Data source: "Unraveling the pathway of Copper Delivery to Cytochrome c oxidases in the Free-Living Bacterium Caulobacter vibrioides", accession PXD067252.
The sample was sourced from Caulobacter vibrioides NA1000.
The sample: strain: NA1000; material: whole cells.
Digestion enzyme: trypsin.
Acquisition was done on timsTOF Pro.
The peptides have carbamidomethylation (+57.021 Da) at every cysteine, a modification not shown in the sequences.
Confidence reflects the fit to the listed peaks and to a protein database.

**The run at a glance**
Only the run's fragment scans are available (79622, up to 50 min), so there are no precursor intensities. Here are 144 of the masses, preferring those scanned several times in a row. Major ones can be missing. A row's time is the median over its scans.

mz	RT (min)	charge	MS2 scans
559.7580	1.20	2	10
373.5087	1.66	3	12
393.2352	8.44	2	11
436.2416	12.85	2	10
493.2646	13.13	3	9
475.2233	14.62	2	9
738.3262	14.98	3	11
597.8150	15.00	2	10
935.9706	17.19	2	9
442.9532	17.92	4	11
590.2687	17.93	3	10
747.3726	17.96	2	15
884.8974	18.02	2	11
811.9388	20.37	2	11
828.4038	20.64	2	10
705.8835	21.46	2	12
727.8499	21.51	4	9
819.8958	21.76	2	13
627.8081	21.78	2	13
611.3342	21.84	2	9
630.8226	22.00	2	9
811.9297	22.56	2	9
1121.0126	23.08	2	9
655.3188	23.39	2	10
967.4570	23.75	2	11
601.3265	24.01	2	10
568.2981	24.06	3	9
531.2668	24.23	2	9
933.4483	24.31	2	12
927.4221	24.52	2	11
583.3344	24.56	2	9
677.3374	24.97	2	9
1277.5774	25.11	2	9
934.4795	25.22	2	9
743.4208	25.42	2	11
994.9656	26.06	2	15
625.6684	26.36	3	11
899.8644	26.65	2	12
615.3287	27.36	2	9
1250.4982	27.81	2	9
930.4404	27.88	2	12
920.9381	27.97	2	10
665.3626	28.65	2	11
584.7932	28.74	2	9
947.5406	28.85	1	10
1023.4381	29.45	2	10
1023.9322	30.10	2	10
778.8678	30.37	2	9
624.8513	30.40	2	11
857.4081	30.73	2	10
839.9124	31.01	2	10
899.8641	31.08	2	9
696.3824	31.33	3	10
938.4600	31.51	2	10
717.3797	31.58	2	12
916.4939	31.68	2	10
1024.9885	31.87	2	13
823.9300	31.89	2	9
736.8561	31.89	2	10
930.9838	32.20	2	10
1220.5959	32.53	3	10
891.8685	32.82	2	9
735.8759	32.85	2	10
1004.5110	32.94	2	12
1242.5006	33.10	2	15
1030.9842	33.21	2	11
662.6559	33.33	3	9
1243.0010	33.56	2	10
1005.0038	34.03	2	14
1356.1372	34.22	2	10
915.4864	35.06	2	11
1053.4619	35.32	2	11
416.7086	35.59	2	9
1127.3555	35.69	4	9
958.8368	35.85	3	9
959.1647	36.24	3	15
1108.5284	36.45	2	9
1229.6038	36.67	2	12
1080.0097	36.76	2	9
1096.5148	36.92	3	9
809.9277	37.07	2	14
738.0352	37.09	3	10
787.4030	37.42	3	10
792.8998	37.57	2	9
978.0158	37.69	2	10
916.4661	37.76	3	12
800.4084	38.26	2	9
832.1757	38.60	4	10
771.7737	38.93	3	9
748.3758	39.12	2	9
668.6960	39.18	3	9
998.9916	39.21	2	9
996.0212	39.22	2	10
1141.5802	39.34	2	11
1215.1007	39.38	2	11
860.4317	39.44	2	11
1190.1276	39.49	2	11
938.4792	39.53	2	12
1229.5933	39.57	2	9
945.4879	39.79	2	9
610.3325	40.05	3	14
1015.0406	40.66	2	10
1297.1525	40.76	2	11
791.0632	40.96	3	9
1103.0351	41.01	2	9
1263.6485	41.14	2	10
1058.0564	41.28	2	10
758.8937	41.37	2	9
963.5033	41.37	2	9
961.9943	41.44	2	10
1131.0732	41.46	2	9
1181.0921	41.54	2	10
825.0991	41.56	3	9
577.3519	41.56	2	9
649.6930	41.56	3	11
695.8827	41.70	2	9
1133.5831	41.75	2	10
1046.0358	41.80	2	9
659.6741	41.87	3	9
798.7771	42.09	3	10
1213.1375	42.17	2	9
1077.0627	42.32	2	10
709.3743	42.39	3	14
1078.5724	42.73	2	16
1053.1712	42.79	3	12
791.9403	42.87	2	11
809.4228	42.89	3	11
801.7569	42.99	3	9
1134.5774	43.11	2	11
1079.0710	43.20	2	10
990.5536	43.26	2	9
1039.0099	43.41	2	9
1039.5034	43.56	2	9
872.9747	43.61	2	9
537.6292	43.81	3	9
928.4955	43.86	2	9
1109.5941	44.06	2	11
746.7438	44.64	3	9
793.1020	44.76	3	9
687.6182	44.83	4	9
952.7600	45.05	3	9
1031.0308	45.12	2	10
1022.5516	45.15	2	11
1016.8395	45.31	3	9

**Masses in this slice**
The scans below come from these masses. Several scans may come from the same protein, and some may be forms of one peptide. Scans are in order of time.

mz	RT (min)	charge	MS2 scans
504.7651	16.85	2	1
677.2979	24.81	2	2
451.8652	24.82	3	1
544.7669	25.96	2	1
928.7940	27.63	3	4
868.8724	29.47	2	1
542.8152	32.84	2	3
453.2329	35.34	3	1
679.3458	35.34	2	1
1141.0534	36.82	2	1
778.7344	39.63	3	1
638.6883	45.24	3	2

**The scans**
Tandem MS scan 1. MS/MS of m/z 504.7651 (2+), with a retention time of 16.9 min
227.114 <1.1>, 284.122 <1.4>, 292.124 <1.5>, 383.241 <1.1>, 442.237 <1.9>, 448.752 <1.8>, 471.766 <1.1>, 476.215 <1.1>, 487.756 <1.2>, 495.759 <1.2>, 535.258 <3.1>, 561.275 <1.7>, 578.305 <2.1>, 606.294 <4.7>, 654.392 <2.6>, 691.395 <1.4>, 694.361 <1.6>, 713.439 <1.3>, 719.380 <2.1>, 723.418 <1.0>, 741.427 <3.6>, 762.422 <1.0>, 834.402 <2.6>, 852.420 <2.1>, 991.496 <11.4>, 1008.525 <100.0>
Peak identities:
mz,ion
852.420,y_8
535.258,b_5
606.294,b_6 +A
719.380,b_7 +L
834.402,b_8 +D
227.114,b_2-NH3
495.759,parent-H2O(2+)
Candidate peptides:
#1 RSAYGALDR (prob. 90%)
From: Stalk cross-band protein StpA (stpA, A0A0H3CCF8)

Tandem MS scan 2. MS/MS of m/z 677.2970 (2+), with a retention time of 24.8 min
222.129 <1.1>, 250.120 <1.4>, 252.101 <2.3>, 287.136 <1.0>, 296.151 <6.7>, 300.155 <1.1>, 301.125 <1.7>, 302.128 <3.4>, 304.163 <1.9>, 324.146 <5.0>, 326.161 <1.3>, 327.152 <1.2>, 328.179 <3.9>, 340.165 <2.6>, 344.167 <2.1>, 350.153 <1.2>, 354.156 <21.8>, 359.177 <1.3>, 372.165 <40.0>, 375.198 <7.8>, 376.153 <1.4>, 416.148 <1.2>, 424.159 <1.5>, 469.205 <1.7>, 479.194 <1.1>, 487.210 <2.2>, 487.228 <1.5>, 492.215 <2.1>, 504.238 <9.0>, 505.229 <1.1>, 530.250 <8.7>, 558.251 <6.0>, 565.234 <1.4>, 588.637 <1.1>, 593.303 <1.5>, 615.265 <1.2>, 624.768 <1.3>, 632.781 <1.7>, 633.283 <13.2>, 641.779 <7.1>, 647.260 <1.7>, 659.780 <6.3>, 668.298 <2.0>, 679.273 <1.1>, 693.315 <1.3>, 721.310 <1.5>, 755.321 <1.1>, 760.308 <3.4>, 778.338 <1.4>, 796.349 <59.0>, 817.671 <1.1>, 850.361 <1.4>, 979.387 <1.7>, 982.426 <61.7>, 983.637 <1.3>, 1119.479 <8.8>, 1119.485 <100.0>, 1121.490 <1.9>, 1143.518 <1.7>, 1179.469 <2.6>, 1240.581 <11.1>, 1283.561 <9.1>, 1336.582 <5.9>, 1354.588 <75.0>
Peak identities:
mz,ion
304.163,y_2 +ER
375.198,y_3 +A
504.238,y_4 +E
633.283,y_5 +E
796.349,y_6 +Y
982.426,y_7 +W
1119.485,y_8 +H
641.779,y_9(2+) +Y
372.165,b_3 +AYH
558.251,b_4 +W
721.310,b_5 +Y
850.361,b_6 +E
979.387,b_7 +E
1179.469,b_9 +AE
287.136,y_2-NH3
487.210,y_4-NH3
615.265,y_5-H2O
778.338,y_6-H2O
632.781,y_9-H2O(2+)
354.156,b_3-H2O
344.167,a_3
530.250,a_4
693.315,a_5
668.298,parent-H2O(2+)
296.151,internal HW-CO
324.146,internal HW
479.194,internal WYE
Candidate peptides:
#1 AYHWYEEAER (prob. 99%)
From: Stalk cross-band protein StpA (stpA, A0A0H3CCF8)

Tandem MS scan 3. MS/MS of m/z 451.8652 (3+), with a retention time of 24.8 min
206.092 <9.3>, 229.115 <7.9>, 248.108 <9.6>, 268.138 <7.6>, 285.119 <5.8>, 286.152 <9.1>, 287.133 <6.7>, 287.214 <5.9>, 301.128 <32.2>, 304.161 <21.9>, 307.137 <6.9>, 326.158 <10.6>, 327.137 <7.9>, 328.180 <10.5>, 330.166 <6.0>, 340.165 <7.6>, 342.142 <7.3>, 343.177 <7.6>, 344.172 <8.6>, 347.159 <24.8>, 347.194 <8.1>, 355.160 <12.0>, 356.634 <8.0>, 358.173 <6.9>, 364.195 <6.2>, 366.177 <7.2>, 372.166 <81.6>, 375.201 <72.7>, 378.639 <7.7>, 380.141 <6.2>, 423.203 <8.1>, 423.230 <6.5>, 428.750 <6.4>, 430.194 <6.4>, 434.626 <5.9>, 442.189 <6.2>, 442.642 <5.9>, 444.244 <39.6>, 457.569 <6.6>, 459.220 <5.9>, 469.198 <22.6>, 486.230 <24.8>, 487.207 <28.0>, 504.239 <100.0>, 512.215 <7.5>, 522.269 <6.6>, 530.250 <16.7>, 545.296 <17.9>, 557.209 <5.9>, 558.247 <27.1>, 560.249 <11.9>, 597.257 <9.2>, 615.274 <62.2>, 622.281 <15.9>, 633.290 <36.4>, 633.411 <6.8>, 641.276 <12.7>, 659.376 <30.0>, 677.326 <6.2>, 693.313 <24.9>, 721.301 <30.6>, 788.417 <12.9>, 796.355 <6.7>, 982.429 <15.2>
Same neutral mass as scan 2, at another charge and at about the same time. Shared peaks include scan 2's b_4, b_5, y_2, y_3, y_4, y_5, y_6 and y_7.
Peak identities:
mz,ion
304.161,y_2 +ER
375.201,y_3 +A
504.239,y_4 +E
633.290,y_5 +E
796.355,y_6 +Y
982.429,y_7 +W
560.249,y_8(2+) +H
372.166,b_3 +AYH
558.247,b_4 +W
721.301,b_5 +Y
286.152,y_2-H2O
287.133,y_2-NH3
358.173,y_3-NH3
486.230,y_4-H2O
487.207,y_4-NH3
615.274,y_5-H2O
344.172,a_3
530.250,a_4
693.313,a_5
301.128,internal YH
Candidate peptides:
#1 AYHWYEEAER (prob. 99%)
From: Stalk cross-band protein StpA (stpA, A0A0H3CCF8)

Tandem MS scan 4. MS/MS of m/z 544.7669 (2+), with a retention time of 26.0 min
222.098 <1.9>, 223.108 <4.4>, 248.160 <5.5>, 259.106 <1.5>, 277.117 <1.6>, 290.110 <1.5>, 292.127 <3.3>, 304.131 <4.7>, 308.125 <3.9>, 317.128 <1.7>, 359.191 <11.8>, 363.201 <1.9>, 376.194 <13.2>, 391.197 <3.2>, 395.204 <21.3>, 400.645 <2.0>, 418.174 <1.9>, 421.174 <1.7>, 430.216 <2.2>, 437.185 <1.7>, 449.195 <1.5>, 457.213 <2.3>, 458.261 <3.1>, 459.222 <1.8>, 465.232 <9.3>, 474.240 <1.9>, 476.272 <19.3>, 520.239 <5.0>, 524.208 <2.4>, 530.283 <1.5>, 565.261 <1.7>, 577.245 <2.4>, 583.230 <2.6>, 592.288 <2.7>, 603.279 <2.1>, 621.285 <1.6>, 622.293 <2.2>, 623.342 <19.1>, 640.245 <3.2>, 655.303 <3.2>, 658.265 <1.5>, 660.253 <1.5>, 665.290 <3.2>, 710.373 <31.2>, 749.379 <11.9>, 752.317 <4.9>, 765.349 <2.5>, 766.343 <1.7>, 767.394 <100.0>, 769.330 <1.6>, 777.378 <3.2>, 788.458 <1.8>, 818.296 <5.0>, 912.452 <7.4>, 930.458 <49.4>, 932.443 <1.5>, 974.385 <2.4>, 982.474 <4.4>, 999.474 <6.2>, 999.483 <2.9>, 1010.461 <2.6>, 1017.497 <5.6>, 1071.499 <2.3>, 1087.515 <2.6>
Peak identities:
mz,ion
248.160,y_2 +TK
476.272,y_4 +VE
623.342,y_5 +F
710.373,y_6 +S
767.394,y_7 +G
930.458,y_8 +Y
1017.497,y_9 +S
359.191,y_3-H2O
458.261,y_4-H2O
749.379,y_7-H2O
912.452,y_8-H2O
999.474,y_9-H2O
304.131,b_3-H2O
292.127,internal GSF
308.125,internal SYG
391.197,internal GSFV
Candidate peptides:
#1 ASYGSFVETK (prob. 99%)
From: Stalk cross-band protein StpA (stpA, A0A0H3CCF8)

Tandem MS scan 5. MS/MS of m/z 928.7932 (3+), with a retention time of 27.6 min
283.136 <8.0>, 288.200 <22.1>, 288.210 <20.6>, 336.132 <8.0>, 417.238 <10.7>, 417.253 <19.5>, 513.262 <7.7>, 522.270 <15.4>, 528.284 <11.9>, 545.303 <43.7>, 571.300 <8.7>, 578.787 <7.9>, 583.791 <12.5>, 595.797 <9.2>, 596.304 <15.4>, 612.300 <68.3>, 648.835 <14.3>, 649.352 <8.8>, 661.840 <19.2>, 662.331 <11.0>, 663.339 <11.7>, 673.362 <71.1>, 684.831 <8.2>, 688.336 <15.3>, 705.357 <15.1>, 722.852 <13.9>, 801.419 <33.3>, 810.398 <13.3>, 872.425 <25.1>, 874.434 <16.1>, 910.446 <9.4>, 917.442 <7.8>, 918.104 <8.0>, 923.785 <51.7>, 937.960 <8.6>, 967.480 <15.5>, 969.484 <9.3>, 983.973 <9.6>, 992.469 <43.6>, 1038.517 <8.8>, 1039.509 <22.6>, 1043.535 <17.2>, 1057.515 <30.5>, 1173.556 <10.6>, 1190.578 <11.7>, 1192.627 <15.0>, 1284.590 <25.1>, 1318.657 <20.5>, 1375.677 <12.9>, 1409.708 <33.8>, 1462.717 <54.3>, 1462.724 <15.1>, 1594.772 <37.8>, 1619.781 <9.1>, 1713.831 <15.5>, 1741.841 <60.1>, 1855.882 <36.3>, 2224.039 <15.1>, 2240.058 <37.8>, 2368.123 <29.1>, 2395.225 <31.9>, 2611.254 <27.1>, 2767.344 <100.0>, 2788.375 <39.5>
Peak identities:
mz,ion
288.200,y_2 +IR
417.253,y_3 +E
545.303,y_4 +Q
673.362,y_5 +Q
801.419,y_6 +Q
1043.535,y_8 +NQ
522.270,y_8(2+)
1190.578,y_9 +F
595.797,y_9(2+)
1318.657,y_10 +Q
1375.677,y_11 +G
688.336,y_11(2+)
1462.717,y_12 +S
2395.225,y_21
967.480,b_9
1038.517,b_10 +A
583.791,b_11(2+) +Q
612.300,b_12(2+) +G
661.840,b_13(2+) +V
1409.708,b_14 +S
705.357,b_14(2+)
1594.772,b_16 +GQ
1741.841,b_17 +F
1855.882,b_18 +N
992.469,b_19(2+) +Q
2240.058,b_21 +QQ
2368.123,b_22 +Q
528.284,y_4-NH3
513.262,y_8-H2O(2+)
1173.556,y_9-NH3
722.852,y_12-H2O(2+)
983.973,b_19-NH3(2+)
Candidate peptides:
#1 ASACPRPQVAQGVSGQFNQQQQEIR (prob. 99%)
From: Stalk cross-band protein StpA (stpA, A0A0H3CCF8)

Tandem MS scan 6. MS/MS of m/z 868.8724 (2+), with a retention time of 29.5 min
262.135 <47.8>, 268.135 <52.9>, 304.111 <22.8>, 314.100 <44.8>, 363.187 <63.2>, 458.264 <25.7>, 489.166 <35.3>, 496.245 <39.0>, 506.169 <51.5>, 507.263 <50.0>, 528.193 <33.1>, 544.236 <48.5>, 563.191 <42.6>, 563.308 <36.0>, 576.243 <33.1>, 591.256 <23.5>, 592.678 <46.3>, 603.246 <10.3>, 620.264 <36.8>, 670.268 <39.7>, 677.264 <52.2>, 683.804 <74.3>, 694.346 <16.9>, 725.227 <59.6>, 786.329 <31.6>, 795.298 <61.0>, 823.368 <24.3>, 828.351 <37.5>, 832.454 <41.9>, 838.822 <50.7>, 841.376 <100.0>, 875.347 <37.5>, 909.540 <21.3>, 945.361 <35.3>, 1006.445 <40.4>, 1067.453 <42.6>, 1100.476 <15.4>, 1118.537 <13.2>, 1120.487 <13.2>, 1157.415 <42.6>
Peak identities:
mz,ion
262.135,y_2 +KD
363.187,y_3 +T
563.308,y_5 +TV
694.346,y_6 +M
841.376,y_7 +M[Oxidation]
506.169,b_5
823.368,y_7-H2O
1100.476,y_9-H2O
1157.415,b_10-NH3
304.111,internal SDT
Candidate peptides:
#1 SSDTDINYM[Oxidation]MTVTKD (prob. 85%)
#2 another sequence or form (prob. 15%)
From: Ubiquinone biosynthesis O-methyltransferase (ubiG, B8H209)

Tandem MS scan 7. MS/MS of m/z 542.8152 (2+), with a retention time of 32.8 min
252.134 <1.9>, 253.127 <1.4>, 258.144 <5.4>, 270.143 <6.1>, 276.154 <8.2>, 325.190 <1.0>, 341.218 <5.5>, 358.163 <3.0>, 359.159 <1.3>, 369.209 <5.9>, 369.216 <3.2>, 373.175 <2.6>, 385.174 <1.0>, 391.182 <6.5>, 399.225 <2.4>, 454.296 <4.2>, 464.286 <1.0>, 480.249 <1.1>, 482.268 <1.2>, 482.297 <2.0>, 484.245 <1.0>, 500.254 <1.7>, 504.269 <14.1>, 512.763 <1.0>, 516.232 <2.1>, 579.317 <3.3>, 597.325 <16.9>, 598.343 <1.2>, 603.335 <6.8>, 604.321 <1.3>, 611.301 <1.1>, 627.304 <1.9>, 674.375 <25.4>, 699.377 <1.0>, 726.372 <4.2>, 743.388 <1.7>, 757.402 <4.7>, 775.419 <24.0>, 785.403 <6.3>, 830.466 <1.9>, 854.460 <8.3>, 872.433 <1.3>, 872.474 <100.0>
Peak identities:
mz,ion
276.154,y_2 +EK
391.182,y_3 +D
504.269,y_4 +L
603.335,y_5 +V
674.375,y_6 +A
775.419,y_7 +T
872.474,y_8 +P
482.297,b_5
258.144,y_2-H2O
373.175,y_3-H2O
757.402,y_7-H2O
854.460,y_8-H2O
464.286,b_5-H2O
252.134,internal PTA-H2O
270.143,internal PTA
358.163,internal LDE
369.216,internal PTAV
399.225,internal AVLD
597.325,internal PTAVLD
Candidate peptides:
#1 VIPTAVLDEK (prob. 99%)
From: Stalk cross-band protein StpA (stpA, A0A0H3CCF8)

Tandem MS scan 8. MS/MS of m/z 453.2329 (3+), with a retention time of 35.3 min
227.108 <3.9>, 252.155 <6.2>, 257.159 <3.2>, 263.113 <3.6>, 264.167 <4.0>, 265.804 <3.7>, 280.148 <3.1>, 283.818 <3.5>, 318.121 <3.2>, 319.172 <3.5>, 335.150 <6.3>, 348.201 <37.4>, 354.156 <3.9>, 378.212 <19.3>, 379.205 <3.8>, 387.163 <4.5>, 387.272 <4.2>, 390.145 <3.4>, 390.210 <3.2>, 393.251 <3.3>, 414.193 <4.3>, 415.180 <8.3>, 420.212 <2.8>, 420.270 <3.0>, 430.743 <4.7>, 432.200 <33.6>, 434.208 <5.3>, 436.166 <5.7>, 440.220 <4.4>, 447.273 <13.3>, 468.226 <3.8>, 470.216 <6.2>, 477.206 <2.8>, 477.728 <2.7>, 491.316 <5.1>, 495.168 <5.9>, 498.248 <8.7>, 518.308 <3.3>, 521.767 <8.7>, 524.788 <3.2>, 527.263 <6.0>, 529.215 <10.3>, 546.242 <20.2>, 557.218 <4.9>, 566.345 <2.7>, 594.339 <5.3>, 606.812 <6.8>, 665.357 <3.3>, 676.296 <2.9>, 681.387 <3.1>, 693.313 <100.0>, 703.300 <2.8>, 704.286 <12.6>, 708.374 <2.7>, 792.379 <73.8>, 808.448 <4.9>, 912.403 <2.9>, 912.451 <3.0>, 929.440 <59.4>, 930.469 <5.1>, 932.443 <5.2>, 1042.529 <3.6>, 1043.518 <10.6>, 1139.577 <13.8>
Peak identities:
mz,ion
335.150,y_2 +CR
432.200,y_3 +P
546.242,y_4 +N
693.313,y_5 +F
792.379,y_6 +V
929.440,y_7 +H
1042.529,y_8 +L
521.767,y_8(2+)
1139.577,y_9 +P
318.121,y_2-NH3
414.193,y_3-H2O
415.180,y_3-NH3
529.215,y_4-NH3
676.296,y_5-NH3
912.403,y_7-NH3
348.201,internal PLH
447.273,internal PLHV
498.248,internal HVFN
594.339,internal PLHVF
Candidate peptides:
#1 FAPLHVFNPCR (prob. 99%)
From: Ubiquinone biosynthesis O-methyltransferase (ubiG, B8H209)

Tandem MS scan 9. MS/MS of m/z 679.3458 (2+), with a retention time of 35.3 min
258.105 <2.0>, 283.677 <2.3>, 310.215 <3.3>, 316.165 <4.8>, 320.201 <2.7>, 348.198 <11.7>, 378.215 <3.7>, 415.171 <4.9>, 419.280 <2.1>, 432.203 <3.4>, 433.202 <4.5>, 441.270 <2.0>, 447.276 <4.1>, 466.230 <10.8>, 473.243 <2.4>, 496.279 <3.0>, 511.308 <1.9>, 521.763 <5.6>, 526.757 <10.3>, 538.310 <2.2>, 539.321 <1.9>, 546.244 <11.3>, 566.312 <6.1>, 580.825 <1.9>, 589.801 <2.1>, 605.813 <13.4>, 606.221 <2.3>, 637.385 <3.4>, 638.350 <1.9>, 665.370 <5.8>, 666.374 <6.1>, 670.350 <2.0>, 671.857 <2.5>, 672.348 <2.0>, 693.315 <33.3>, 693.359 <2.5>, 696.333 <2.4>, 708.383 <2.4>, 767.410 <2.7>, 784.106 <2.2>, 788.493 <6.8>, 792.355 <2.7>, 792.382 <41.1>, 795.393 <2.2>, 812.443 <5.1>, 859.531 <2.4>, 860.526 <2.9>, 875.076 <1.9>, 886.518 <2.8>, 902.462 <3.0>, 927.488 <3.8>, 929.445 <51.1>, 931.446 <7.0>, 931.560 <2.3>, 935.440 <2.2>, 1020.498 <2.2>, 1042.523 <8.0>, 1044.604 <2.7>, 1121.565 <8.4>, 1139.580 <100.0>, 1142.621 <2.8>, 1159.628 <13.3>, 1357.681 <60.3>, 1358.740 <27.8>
Same neutral mass as scan 8, at another charge and at about the same time. Recurring here: that scan's y_3, y_4, y_5, y_6, y_7, y_8, y_8(2+) and y_9.
Peak identities:
mz,ion
432.203,y_3 +PCR
546.244,y_4 +N
693.315,y_5 +F
792.382,y_6 +V
929.445,y_7 +H
1042.523,y_8 +L
521.763,y_8(2+)
1139.580,y_9 +P
605.813,y_10(2+) +A
316.165,b_3 +FAP
566.312,b_5 +LH
665.370,b_6 +V
812.443,b_7 +F
415.171,y_3-NH3
538.310,a_5
637.385,a_6
670.350,parent-H2O(2+)
1357.681,parent
708.383,internal PLHVFN
Candidate peptides:
#1 FAPLHVFNPCR (prob. 99%)
From: Ubiquinone biosynthesis O-methyltransferase (ubiG, B8H209)

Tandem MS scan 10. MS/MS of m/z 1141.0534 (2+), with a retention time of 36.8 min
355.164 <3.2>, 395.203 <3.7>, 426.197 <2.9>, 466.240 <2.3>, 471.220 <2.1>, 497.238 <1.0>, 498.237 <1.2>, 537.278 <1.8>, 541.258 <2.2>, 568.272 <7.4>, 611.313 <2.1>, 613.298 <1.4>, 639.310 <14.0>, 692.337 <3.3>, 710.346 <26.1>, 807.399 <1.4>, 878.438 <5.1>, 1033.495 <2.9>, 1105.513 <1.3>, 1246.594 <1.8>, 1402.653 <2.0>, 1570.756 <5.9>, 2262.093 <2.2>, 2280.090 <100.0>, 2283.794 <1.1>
Peak identities: none
Candidate peptides: no peptide assigned

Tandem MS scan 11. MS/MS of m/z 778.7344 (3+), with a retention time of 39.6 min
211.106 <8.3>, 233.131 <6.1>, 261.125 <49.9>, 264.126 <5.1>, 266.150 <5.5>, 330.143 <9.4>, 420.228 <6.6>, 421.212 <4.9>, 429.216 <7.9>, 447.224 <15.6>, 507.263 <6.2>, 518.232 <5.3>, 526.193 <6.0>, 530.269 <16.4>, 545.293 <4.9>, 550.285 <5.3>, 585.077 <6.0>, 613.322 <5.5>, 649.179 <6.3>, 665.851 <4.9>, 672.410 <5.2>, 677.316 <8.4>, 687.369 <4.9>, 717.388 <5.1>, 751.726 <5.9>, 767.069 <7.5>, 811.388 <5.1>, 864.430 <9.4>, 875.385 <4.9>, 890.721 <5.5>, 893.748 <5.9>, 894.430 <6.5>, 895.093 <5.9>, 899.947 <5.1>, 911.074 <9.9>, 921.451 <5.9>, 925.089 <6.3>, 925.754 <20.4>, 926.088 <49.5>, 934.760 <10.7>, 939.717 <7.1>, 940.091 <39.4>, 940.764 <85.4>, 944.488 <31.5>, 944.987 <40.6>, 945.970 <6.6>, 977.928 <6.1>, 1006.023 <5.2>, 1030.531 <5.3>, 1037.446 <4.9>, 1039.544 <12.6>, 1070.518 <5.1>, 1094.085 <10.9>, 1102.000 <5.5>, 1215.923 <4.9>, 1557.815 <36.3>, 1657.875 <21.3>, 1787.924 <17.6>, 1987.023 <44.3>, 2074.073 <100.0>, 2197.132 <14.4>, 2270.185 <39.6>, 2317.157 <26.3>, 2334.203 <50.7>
Peak identities:
mz,ion
1657.875,y_15
1987.023,y_18 +VTE
2074.073,y_19 +S
1094.085,y_20(2+) +L
261.125,b_2 +M[Oxidation]L
447.224,b_4 +SV
677.316,b_6 +TE
944.488,b_17(2+)
330.143,b_3-H2O
429.216,b_4-H2O
530.269,b_5-H2O
613.322,b_6-CH4SO
233.131,a_2
944.987,b_17(2+) 13C
Candidate peptides:
#1 M[Oxidation]LSVTEVQTLQSMIGRPNTGR (prob. 90%)
From: Stalk cross-band protein StpA (stpA, A0A0H3CCF8)

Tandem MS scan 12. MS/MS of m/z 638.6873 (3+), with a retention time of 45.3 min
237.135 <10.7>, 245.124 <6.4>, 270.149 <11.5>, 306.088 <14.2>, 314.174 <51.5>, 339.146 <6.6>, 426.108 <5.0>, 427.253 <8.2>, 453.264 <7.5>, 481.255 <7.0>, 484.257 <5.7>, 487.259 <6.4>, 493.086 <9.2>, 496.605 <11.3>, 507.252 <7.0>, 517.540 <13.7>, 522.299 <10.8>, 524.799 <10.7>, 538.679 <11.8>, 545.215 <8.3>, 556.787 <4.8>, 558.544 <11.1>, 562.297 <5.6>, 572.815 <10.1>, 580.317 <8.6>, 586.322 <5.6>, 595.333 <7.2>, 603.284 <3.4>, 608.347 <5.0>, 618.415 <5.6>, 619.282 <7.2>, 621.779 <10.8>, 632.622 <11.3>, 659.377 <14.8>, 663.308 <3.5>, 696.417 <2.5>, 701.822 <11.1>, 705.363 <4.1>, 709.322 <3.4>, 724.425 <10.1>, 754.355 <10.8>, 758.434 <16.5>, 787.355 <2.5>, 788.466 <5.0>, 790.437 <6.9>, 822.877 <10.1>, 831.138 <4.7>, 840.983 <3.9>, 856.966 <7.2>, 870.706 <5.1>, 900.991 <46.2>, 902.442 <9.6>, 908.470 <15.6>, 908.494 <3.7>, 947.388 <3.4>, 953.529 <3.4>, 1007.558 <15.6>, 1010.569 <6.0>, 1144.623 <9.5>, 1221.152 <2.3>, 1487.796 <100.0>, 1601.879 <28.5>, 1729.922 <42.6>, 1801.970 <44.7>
Peak identities:
mz,ion
522.299,y_4
908.494,y_8
1007.558,y_9 +V
1144.623,y_10 +H
572.815,y_10(2+)
1487.796,y_13 +PFV
1729.922,y_15 +EL
900.991,y_16(2+) +A
314.174,b_3 +IAE
427.253,b_4 +L
856.966,y_15-NH3(2+)
487.259,internal ELPF
Candidate peptides:
#1 IAELPFVHVGESLAYLR (prob. 99%)
From: Stalk cross-band protein StpA (stpA, A0A0H3CCF8)

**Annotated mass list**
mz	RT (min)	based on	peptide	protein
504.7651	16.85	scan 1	RSAYGALDR	stpA
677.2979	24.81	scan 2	AYHWYEEAER	stpA
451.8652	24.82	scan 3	AYHWYEEAER	stpA
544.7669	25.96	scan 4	ASYGSFVETK	stpA
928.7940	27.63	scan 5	ASACPRPQVAQGVSGQFNQQQQEIR	stpA
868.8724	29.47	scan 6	SSDTDINYM[Oxidation]MTVTKD	ubiG
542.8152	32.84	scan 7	VIPTAVLDEK	stpA
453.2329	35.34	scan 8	FAPLHVFNPCR	ubiG
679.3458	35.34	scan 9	FAPLHVFNPCR	ubiG
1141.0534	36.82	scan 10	unknown	-
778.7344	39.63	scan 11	M[Oxidation]LSVTEVQTLQSMIGRPNTGR	stpA
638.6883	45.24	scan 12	IAELPFVHVGESLAYLR	stpA

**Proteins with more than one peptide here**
- Scans 1, 2, 3, 4, 5, 7, 11 and 12: 7 peptides of Stalk cross-band protein StpA (stpA, A0A0H3CCF8). These scans cover residues 60-84, 163-171, 279-288, 328-375 and 417-426 of its 533 residues.
- Scans 6, 8 and 9: 2 peptides of Ubiquinone biosynthesis O-methyltransferase (ubiG, B8H209). These scans cover residues 35-45 and 238-252 of its 252 residues.